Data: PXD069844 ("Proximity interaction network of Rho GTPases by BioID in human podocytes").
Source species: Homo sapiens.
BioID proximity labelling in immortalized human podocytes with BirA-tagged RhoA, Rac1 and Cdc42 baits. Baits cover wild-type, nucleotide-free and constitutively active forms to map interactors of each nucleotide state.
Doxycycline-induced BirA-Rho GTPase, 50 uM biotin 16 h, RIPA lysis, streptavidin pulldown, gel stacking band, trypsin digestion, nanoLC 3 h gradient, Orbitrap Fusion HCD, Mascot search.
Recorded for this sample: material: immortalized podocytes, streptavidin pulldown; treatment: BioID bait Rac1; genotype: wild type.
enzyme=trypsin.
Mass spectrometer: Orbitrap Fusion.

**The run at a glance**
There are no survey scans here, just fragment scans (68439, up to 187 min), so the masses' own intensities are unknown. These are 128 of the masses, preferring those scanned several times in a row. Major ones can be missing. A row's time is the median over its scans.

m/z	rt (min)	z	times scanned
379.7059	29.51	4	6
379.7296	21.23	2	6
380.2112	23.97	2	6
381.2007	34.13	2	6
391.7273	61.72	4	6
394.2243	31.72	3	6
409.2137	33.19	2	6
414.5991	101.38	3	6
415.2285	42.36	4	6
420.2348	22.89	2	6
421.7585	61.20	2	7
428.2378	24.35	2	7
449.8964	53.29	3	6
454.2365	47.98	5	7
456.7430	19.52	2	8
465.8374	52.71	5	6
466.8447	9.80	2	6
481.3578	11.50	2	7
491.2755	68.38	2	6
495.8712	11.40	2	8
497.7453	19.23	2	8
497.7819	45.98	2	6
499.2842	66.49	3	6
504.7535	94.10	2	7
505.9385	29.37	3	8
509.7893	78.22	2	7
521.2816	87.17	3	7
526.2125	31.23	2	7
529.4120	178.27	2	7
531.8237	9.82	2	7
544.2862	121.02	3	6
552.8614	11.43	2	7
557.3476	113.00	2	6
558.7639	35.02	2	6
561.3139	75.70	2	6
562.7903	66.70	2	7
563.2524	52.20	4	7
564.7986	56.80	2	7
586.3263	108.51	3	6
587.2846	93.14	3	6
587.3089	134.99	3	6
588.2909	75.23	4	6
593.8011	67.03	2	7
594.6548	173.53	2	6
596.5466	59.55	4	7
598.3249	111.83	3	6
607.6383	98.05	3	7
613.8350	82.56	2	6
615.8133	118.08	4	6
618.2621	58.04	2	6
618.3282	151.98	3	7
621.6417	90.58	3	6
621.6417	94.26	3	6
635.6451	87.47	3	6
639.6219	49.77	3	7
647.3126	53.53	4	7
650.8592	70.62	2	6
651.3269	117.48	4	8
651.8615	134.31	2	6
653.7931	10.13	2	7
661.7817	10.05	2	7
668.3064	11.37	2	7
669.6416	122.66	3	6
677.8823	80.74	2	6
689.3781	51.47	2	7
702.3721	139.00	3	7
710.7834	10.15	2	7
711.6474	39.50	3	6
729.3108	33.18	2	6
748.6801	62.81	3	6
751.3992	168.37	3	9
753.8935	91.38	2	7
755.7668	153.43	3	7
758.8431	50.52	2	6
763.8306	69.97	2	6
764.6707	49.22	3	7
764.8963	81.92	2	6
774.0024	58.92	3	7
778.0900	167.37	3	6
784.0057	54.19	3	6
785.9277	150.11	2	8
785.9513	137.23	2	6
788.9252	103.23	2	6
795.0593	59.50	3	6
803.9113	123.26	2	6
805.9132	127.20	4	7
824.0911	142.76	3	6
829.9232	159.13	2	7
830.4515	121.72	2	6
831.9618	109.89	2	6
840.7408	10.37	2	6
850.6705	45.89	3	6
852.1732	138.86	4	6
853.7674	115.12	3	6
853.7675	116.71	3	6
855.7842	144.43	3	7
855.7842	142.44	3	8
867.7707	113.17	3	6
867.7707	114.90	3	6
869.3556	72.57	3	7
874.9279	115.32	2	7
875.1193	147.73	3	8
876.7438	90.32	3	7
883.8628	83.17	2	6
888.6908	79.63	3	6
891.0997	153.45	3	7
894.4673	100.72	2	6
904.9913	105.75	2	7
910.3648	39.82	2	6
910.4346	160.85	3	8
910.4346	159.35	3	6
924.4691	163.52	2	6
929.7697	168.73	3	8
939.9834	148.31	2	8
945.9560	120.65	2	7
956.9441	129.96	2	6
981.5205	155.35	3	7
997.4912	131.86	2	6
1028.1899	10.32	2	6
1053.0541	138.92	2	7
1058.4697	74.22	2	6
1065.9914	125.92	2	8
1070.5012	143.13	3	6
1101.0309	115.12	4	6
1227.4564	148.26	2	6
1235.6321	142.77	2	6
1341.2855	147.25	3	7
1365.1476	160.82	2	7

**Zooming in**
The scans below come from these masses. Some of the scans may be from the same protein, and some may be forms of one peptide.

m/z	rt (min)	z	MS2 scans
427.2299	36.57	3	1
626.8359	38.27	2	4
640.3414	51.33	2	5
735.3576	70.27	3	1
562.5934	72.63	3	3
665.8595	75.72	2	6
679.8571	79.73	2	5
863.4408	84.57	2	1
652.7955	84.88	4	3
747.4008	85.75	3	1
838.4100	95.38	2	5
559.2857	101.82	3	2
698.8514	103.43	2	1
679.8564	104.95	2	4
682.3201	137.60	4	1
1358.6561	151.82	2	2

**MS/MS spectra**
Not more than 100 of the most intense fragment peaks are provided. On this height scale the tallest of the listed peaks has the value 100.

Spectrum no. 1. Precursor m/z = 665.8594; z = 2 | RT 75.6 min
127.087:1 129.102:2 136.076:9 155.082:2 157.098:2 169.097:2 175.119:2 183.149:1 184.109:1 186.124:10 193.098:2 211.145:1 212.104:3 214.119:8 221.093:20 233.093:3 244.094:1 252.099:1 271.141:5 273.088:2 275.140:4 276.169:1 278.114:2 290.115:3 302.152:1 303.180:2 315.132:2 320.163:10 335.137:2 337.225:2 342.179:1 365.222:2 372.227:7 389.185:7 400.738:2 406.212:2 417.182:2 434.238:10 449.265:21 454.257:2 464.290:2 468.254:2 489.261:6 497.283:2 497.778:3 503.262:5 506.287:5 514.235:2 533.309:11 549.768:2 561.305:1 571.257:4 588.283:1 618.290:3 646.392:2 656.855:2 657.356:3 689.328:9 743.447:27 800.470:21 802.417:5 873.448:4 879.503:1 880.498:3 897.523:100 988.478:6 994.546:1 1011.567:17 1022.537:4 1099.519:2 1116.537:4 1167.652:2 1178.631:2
Sequence: YGVNPGPIVGTTR [99%]
Fragment ions: internal PG-CO 127.09, internal GV-CO 129.10, immonium Y 136.08, internal PG 155.08, internal GV 157.10, y1 175.12, internal PI-CO 183.15, internal NP-CO 184.11, internal VN-CO 186.12, a2 193.10, internal PI 211.15, internal NP 212.10, internal VN 214.12, b2 221.09, internal GVN 271.14, y2 276.17, b3-H2O 302.15, b3 320.16, internal PGPI 365.22, y7++ 372.23, y8++ 400.74, b4-NH3 417.18, y4 434.24, y9++ 449.27, internal PGPIV 464.29, y10-H2O++ 497.28, y10-NH3++ 497.78, y10++ 506.29, b5-NH3 514.24, y5 533.31, b6-NH3 571.26, b6 588.28, y6 646.39, precursor-H2O++ 656.86, precursor-NH3++ 657.36, y7 743.45, y8 800.47, y9-H2O 879.50, y9-NH3 880.50, y9 897.52, y10-NH3 994.55, y10 1011.57, y12 1167.65

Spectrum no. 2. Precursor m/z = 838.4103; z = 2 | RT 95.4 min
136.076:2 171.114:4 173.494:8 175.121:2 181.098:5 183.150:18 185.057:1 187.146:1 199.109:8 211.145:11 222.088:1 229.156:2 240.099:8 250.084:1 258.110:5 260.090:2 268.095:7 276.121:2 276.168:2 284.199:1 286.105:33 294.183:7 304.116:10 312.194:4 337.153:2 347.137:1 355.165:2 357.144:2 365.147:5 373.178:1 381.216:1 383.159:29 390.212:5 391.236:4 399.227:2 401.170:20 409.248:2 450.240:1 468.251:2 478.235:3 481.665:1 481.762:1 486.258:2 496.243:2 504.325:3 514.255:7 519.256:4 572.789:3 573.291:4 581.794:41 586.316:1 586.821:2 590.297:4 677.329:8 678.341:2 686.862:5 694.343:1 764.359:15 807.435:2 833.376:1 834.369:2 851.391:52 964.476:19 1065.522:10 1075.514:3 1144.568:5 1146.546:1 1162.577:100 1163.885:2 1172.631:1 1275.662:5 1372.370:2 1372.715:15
Sequence: (+27.99)-SSTPLPTISSSAENTR [75%]; alternatively S(+27.99)STPLPTISSSAENTR [5%]; alternatively SS(+27.99)TPLPTISSSAENTR [5%]
Too few site-determining ions to place the modification firmly.
Fragment ions, taking the likeliest candidate: internal TP-CO 171.11, y1 175.12, internal TP-H2O 181.10, internal PL-CO 183.15, b2-H2O 185.06, internal TP 199.11, internal PL 211.15, a3 276.12, y2 276.17, b3-H2O 286.11, internal TPL-H2O 294.18, b3 304.12, internal TPL 312.19, b4-H2O 383.16, y3 390.21, internal STPL 399.23, b4 401.17, internal TPLP 409.25, a5 486.26, b5-H2O 496.24, b5 514.26, y4 519.26, y11-H2O++ 572.79, internal PTISSS 573.29, y11++ 581.79, y5 590.30, y6 677.33, y13++ 686.86, b7-H2O 694.34, y7 764.36, b8-H2O 807.44, y8-H2O 833.38, y8-NH3 834.37, y8 851.39, y9 964.48, y10 1065.52, y11-H2O 1144.57, y11 1162.58, y12 1275.66, y13 1372.72

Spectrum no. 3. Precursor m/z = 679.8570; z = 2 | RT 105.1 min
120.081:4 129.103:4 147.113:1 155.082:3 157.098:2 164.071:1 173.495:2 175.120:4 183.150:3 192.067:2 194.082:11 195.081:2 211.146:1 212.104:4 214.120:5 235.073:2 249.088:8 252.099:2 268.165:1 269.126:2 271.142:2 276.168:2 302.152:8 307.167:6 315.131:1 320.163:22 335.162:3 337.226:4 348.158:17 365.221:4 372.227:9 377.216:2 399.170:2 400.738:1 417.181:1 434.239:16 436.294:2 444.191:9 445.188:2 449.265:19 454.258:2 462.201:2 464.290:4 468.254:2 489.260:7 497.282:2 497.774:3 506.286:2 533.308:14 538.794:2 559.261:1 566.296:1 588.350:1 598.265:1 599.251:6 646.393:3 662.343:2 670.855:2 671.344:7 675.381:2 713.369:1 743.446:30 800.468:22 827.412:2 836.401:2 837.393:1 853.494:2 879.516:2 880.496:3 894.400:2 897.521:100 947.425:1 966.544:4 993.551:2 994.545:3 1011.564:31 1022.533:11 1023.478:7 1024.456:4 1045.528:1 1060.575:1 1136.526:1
Relative to scan 1, the neutral mass is about 28.00 Da heavier. Recurring here: that scan's y7, y7++, y8, y8++, y9, y9++, y10 and y10++. Moved by the same mass: that scan's b2 to 249.09, b3 to 348.16.
Sequence: (+27.99)-YGVNPGPIVGTTR [85%]
Fragment ions: internal GV-CO 129.10, internal PG 155.08, internal GV 157.10, a1 164.07, y1 175.12, internal PI-CO 183.15, b1 192.07, internal PI 211.15, internal NP 212.10, internal VN 214.12, b2 249.09, internal GPI 268.17, internal NPG 269.13, internal GVN 271.14, y2 276.17, a3 320.16, b3 348.16, internal PGPI 365.22, y7++ 372.23, y3 377.22, y8++ 400.74, y4 434.24, b4-H2O 444.19, y9++ 449.27, b4 462.20, internal PGPIV 464.29, y10-H2O++ 497.28, y10-NH3++ 497.77, y10++ 506.29, y5 533.31, b6-H2O 598.27, b6-NH3 599.25, y6 646.39, precursor-H2O++ 670.86, precursor-NH3++ 671.34, y7 743.45, y8 800.47, y9-H2O 879.52, y9-NH3 880.50, y9 897.52, y10-H2O 993.55, y10-NH3 994.55, y10 1011.56

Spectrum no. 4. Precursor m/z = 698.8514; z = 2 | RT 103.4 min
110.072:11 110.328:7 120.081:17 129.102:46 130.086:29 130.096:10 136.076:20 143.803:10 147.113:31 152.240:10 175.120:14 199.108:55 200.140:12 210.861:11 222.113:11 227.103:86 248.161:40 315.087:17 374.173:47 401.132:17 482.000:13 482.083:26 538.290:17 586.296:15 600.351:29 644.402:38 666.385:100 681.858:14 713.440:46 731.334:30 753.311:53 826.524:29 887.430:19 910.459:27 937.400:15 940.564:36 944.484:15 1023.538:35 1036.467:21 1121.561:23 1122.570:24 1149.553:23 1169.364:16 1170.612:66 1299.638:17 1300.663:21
Sequence: PEFLEDPSVLTK plus a sodium ion in place of a proton (+21.982 Da), site not determined [90%]
Fragment ions: immonium F 120.08, y1-H2O 129.10, y1-NH3 130.09, y1 147.11, a2 199.11, b2 227.10, y2 248.16, b3 374.17, y6 644.40, b6 753.31, y8 910.46, b8 937.40, y9 1023.54, b9 1036.47, a10 1121.56, a10 13C 1122.57, b10 1149.55, y10 1170.61, y11 1299.64

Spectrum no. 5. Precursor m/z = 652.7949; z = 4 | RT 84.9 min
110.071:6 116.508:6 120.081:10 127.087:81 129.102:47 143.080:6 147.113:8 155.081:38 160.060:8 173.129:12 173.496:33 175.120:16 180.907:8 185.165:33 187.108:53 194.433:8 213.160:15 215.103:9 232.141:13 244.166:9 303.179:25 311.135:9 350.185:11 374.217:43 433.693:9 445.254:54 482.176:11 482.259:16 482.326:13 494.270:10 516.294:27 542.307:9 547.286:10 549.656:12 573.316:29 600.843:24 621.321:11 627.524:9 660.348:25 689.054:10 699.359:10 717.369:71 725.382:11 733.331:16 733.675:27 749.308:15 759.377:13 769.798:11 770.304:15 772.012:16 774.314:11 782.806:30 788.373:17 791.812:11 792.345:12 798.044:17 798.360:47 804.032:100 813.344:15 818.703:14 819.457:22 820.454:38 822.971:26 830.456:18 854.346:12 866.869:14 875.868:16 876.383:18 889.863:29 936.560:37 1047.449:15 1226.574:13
Sequence: GPPDFSSDEEREPTPVLGSGAAAAGR and a calcium ion in place of two protons (+37.947 Da), position not fixed by the fragments [40%]
Fragment ions: immonium F 120.08, a2 127.09, b2 155.08, y1 175.12, y2 232.14, y3 303.18, y9-H2O++ 350.19, y4 374.22, y5 445.25, y6 516.29, y7 573.32, y8 660.35, y9-H2O 699.36, y9 717.37, b14-H2O++ 782.81, b14++ 791.81, y24+++ 818.70, y10 830.46, b16++ 889.86

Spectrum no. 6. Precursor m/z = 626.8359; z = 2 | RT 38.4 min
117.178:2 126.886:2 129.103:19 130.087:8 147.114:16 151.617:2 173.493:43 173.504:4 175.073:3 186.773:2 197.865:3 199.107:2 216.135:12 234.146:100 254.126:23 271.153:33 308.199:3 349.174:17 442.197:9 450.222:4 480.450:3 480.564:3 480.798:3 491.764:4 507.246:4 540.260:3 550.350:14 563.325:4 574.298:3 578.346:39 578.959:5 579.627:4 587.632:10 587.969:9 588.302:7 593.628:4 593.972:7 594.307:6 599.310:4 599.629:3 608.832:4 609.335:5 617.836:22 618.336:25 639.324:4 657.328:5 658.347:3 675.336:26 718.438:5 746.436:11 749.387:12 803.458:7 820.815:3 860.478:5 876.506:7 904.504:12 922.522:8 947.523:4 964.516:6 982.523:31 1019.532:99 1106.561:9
Sequence: NRPPLPAGTN(+0.98)SK [99%]
Fragment ions: y1-H2O 129.10, y1-NH3 130.09, y1 147.11, y2-H2O 216.14, y2 234.15, b2-NH3 254.13, b2 271.15, internal PPL 308.20, y3 349.17, internal PAGTN(+0.98) 442.20, y4 450.22, y10++ 491.76, y5 507.25, a5 550.35, b5 578.35, precursor-H2O++ 617.84, precursor-H2O++ 13C 618.34, y7-H2O 657.33, y7 675.34, a7 718.44, b7 746.44, b8 803.46, a9 876.51, b9 904.50, y10-H2O 964.52, y10 982.52, b10 1019.53, b11 1106.56

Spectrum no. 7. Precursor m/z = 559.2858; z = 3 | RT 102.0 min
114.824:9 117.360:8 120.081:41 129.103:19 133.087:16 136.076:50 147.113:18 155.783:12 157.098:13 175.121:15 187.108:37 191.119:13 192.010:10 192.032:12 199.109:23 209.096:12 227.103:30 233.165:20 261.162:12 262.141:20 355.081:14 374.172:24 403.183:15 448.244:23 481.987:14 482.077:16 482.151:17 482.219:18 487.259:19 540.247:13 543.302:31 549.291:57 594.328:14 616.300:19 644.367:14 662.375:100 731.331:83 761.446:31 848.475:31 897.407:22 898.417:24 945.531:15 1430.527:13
Against scan 4, this peptide measures about 279.15 Da heavier. Shared peaks include scan 4's b2, b3 and y1.
Sequence: PEFLEDPSVLTK(+58.01)DK [75%]
Fragment ions: immonium F 120.08, y1-H2O 129.10, y1 147.11, internal SV 187.11, a2 199.11, b2-H2O 209.10, b2 227.10, internal FL-CO 233.17, internal FL 261.16, y2 262.14, b3 374.17, internal TK(+58.01)D 403.18, y3 448.24, b4 487.26, y4 549.29, b5 616.30, y5-H2O 644.37, y5 662.38, b6 731.33, y6 761.45, y7 848.48, b8-H2O 897.41, b8-H2O 13C 898.42, y8 945.53

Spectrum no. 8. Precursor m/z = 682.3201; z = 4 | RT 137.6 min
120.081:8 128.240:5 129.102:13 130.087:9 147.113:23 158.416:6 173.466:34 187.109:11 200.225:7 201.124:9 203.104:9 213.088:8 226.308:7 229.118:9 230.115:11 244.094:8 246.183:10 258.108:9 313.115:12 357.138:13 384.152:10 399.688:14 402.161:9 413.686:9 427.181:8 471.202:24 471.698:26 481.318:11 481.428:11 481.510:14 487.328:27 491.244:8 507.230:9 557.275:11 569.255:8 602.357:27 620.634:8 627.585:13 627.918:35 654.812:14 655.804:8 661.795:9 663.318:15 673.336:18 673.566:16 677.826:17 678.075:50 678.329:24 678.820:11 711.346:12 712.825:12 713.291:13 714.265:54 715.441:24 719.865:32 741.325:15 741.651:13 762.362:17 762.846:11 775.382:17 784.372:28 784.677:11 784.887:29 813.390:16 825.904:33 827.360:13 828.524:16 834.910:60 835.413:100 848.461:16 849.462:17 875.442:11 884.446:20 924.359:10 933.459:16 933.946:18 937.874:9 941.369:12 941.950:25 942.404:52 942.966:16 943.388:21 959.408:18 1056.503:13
Sequence: QEDKDDLDVTELTNEDLLDQLVK + a calcium ion in place of two protons (+37.947 Da) (site open) [90%]
Fragment ions: y1-H2O 129.10, y1-NH3 130.09, y1 147.11, internal VT 201.12, internal DL 229.12, a2 230.12, internal NE 244.09, y2 246.18, b2 258.11, b6-H2O++ 357.14, b7-H2O++ 413.69, b8-H2O++ 471.20, b8-NH3++ 471.70, y4 487.33, y8++ 491.24, y5 602.36, y11-NH3++ 654.81, y11++ 663.32, precursor-H2O++++ 677.83, precursor-NH3++++ 678.08, precursor-NH3++++ 13C 678.33, y12-NH3++ 711.35, b6-H2O 713.29, b6-NH3 714.27, y6 715.44, y12++ 719.87, y13-H2O++ 775.38, y13++ 784.37, y14-H2O++ 825.90, b7-NH3 827.36, y7 828.52, y14++ 834.91, y14++ 13C 835.41, y15-H2O++ 875.44, y15++ 884.45, y16-NH3++ 933.46, b8-H2O 941.37, y16++ 941.95, b8 959.41

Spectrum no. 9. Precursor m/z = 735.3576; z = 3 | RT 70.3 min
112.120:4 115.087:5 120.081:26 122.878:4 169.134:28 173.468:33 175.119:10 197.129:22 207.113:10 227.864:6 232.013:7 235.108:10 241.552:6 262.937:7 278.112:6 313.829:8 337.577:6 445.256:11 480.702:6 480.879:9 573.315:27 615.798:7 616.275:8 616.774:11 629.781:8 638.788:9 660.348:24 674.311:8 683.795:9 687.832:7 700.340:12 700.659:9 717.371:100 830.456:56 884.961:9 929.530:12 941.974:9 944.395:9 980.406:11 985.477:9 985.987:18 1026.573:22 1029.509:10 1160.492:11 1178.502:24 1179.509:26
Sequence: FSSDEEREPTPVLGSGAAAAGR [99%]
Fragment ions: immonium F 120.08, internal PV-CO 169.13, y1 175.12, internal PV 197.13, a2 207.11, b2 235.11, y5 445.26, y7 573.32, b11-NH3++ 629.78, y8 660.35, y9-NH3 700.34, y9 717.37, y10 830.46, y11 929.53, y19++ 941.97, b8 980.41, y20++ 985.48, y20++ 13C 985.99, y12 1026.57, b10-H2O 1160.49, b10 1178.50, b10 13C 1179.51

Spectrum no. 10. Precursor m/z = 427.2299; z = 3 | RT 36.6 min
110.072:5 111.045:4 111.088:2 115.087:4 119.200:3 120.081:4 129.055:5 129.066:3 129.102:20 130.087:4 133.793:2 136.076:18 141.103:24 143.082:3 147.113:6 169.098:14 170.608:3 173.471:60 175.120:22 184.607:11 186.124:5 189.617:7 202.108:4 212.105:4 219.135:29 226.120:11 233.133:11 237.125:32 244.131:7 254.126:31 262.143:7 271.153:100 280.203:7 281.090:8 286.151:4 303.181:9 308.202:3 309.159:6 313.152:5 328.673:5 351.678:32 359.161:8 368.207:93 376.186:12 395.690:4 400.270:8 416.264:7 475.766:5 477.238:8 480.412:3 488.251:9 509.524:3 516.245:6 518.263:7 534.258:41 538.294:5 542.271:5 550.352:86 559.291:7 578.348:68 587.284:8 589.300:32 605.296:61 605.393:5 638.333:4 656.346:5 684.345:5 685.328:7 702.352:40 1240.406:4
Against scan 6, the neutral mass is about 27.01 Da heavier. The peaks in common include scan 6's b2, b5 and y1. Moved by the same mass: that scan's y3 to 376.19, y4 to 477.24, y5 to 534.26, y7 to 702.35.
Sequence: NRPPLPAGTNS(+27.99)K [90%]
Fragment ions: internal AG 129.07, y1-H2O 129.10, y1-NH3 130.09, internal PA-CO 141.10, y1 147.11, internal PA 169.10, b3++ 184.61, internal PAG 226.12, b4++ 233.13, y2-H2O 244.13, b2-NH3 254.13, y2 262.14, b2 271.15, internal PPL 308.20, y7++ 351.68, y3-NH3 359.16, b3 368.21, y3 376.19, y4 477.24, y5-H2O 516.25, y5 534.26, a5 550.35, b5 578.35, y6-H2O 587.28, y6 605.30, y7-H2O 684.35, y7-NH3 685.33, y7 702.35

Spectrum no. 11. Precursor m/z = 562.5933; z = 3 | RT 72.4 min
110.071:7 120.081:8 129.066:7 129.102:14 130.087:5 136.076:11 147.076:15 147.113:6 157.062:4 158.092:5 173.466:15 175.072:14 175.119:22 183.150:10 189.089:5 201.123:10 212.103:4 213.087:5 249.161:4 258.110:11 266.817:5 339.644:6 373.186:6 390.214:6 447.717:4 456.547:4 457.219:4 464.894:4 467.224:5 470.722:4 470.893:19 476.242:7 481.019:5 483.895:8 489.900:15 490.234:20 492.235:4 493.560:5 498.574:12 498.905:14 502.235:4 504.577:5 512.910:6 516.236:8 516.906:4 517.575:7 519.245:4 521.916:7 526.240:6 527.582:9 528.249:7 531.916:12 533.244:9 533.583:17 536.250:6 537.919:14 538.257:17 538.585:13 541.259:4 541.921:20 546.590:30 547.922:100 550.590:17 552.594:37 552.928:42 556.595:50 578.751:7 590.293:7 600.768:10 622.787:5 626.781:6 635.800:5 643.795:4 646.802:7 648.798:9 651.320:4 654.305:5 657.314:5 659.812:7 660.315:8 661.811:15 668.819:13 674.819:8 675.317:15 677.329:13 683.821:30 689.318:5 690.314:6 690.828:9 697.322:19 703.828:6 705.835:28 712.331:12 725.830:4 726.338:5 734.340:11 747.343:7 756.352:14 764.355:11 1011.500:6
Sequence: none found

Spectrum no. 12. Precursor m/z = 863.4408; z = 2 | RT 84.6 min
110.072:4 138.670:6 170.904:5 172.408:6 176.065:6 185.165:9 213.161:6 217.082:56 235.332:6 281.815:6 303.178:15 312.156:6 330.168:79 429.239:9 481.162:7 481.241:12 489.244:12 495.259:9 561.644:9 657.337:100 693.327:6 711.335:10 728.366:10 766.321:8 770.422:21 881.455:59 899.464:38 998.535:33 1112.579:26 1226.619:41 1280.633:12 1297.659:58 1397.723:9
Sequence: SELVANNVT(+27.99)LPAGEQR [90%]
Fragment ions: internal LV-CO 185.17, internal LV 213.16, b2 217.08, y2 303.18, b3-H2O 312.16, b3 330.17, b4 429.24, y4 489.24, y6 657.34, b7-NH3 711.34, b7 728.37, y7 770.42, y8-H2O 881.46, y8 899.46, y9 998.54, y10 1112.58, y11 1226.62, y12-NH3 1280.63, y12 1297.66

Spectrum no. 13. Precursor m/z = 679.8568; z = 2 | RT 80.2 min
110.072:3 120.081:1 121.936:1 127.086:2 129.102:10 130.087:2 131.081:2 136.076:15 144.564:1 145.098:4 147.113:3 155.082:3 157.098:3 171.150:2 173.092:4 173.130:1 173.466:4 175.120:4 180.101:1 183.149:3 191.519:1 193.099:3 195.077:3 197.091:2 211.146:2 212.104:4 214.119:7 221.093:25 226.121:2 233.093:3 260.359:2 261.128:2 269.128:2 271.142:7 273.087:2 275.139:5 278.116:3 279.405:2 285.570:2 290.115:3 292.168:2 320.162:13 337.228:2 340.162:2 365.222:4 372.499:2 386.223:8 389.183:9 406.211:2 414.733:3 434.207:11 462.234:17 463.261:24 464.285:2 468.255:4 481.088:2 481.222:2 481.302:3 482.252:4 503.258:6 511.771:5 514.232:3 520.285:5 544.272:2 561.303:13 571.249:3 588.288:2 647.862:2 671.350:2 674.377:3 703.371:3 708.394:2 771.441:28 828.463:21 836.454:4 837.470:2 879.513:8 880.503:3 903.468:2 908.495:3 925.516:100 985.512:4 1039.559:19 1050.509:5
Sequence: YGVNPGPIVGT(+27.99)TR [45%]; alternatively YGVNPGPIVGTT(+27.99)R [45%]
Too few site-determining ions to place the modification firmly.
Fragment ions, taking the likeliest candidate: internal PG-CO 127.09, internal GV-CO 129.10, immonium Y 136.08, internal PG 155.08, internal GV 157.10, y1 175.12, internal PI-CO 183.15, a2 193.10, internal PI 211.15, internal NP 212.10, internal VN 214.12, b2 221.09, internal NPG 269.13, internal GVN 271.14, a3 292.17, b3 320.16, internal PGPI 365.22, y7++ 386.22, a4 406.21, y8++ 414.73, b4 434.21, y4 462.23, y9++ 463.26, y10-NH3++ 511.77, b5-NH3 514.23, y10++ 520.29, y5-NH3 544.27, y5 561.30, b6-NH3 571.25, precursor-NH3++ 671.35, y7 771.44, y8 828.46, y9-NH3 908.50, y9 925.52, y10 1039.56

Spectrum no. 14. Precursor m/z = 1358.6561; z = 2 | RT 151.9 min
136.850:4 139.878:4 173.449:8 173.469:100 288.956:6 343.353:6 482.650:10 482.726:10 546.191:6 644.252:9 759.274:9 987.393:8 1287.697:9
Sequence: (+27.99)-QEDKDDLDVTELTNEDLLDQLVK [35%]
Fragment ions: b5 644.25, b6 759.27, b8 987.39, y11 1287.70

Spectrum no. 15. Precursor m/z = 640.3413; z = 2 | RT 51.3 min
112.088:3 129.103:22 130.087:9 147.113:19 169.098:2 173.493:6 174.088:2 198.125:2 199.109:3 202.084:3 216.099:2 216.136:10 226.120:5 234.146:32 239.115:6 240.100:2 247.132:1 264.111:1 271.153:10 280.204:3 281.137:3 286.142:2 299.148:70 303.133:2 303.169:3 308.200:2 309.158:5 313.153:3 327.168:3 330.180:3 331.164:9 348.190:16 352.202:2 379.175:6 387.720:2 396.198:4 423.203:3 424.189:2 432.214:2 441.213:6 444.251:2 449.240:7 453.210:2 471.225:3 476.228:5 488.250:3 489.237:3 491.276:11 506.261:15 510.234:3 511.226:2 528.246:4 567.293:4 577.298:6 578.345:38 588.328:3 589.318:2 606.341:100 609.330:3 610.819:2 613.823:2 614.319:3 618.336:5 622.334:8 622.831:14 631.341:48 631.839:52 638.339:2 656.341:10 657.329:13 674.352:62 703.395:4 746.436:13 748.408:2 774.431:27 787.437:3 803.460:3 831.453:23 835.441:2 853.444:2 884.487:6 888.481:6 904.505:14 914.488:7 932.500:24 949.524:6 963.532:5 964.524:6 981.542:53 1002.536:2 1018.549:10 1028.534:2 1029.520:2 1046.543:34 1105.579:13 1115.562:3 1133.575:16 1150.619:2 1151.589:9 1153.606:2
Relative to scan 6, the neutral mass is about 27.01 Da heavier. Shared peaks include scan 6's y1 and y2. Shifted by that mass: scan 6's b10 to 1046.54, b11 to 1133.58.
Sequence: (+27.99)-NRPPLPAGTNSK [90%]
Fragment ions: immonium R-NH3 112.09, y1-H2O 129.10, y1-NH3 130.09, y1 147.11, internal PA 169.10, internal NS-CO 174.09, internal NS 202.08, internal TN 216.10, y2-H2O 216.14, internal PAG 226.12, y2 234.15, a2 271.15, b2-H2O 281.14, b2 299.15, internal TNS 303.13, internal PPL 308.20, internal PAGT 327.17, y3-H2O 330.18, y3-NH3 331.16, y3 348.19, b6++ 352.20, b3-NH3 379.18, b7++ 387.72, b3 396.20, y4-NH3 432.21, internal PAGTN 441.21, y4 449.24, b4-NH3 476.23, y5-H2O 488.25, y5-NH3 489.24, y10++ 491.28, y5 506.26, internal PAGTNS 528.25, b11++ 567.29, y6 577.30, a5 578.35, b5-H2O 588.33, b5-NH3 589.32, b5 606.34, precursor-H2O++ 631.34, precursor-NH3++ 631.84, y7-H2O 656.34, y7-NH3 657.33, y7 674.35, b6 703.40, a7 746.44, b7 774.43, y8 787.44, a8 803.46, b8 831.45, y9 884.49, a9 904.51, b9-H2O 914.49, b9 932.50, y10-H2O 963.53, y10-NH3 964.52, y10 981.54, a10 1018.55, b10-H2O 1028.53, b10-NH3 1029.52, b10 1046.54, a11 1105.58, b11-H2O 1115.56, b11 1133.58

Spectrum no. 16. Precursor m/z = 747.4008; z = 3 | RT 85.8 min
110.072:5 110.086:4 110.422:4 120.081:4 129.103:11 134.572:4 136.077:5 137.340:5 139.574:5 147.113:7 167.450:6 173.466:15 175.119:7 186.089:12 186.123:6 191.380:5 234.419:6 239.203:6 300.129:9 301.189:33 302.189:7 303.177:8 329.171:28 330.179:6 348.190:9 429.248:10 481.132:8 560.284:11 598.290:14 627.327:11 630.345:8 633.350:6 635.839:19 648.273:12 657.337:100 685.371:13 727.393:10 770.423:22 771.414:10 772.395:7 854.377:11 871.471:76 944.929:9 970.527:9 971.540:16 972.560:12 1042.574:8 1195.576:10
Sequence: DK(+58.01)LKSELVANNVTLPAGEQR [40%]; alternatively DKLK(+58.01)SELVANNVTLPAGEQR [35%]
Too few site-determining ions to place the modification firmly.
Fragment ions, taking the likeliest candidate: y1 175.12, internal AN 186.09, internal ANN 300.13, y2 303.18, y6++ 329.17, y5 560.28, b11-NH3++ 627.33, b5 630.35, b11++ 635.84, y6 657.34, b12++ 685.37, b13-NH3++ 727.39, y7 770.42, y8 871.47, y9 970.53, b8 971.54, b9 1042.57

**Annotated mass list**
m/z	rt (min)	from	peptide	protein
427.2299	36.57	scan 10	NRPPLPAGTNS(+27.99)K	TMPO
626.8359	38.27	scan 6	NRPPLPAGTN(+0.98)SK	TMPO
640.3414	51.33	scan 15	(+27.99)-NRPPLPAGTNSK	TMPO
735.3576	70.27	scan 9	FSSDEEREPTPVLGSGAAAAGR	TMPO
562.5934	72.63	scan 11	unknown	-
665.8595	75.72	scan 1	YGVNPGPIVGTTR	TMPO
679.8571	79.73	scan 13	YGVNPGPIVGT(+27.99)TR (site uncertain)	TMPO
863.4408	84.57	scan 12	SELVANNVT(+27.99)LPAGEQR	TMPO
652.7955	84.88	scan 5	GPPDFSSDEEREPTPVLGSGAAAAGR and a calcium ion in place of two protons (+37.947 Da), position not fixed by the fragments (only a guess)	TMPO, if the peptide is right
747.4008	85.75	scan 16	DK(+58.01)LKSELVANNVTLPAGEQR (only a guess)	TMPO, if the peptide is right
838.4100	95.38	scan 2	(+27.99)-SSTPLPTISSSAENTR (site uncertain)	TMPO
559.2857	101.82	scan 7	PEFLEDPSVLTK(+58.01)DK (uncertain)	TMPO, if the peptide is right
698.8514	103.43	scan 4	PEFLEDPSVLTK plus a sodium ion in place of a proton (+21.982 Da), site not determined	TMPO
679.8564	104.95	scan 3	(+27.99)-YGVNPGPIVGTTR	TMPO
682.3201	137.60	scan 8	QEDKDDLDVTELTNEDLLDQLVK, carrying a calcium ion in place of two protons (+37.947 Da) at an undetermined site	TMPO
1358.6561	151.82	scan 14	(+27.99)-QEDKDDLDVTELTNEDLLDQLVK (only a guess)	TMPO, if the peptide is right

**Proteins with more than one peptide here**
- Scans 1, 2, 3, 4, 6, 8, 9, 10, 12, 13 and 15: 7 peptides of Lamina-associated polypeptide 2, isoforms beta/gamma (TMPO, P42167). These scans cover residues 2-13, 18-33, 49-60, 65-86, 104-139 and 158-173 of its 454 residues. Scans 5, 7, 14 and 16 may belong here too.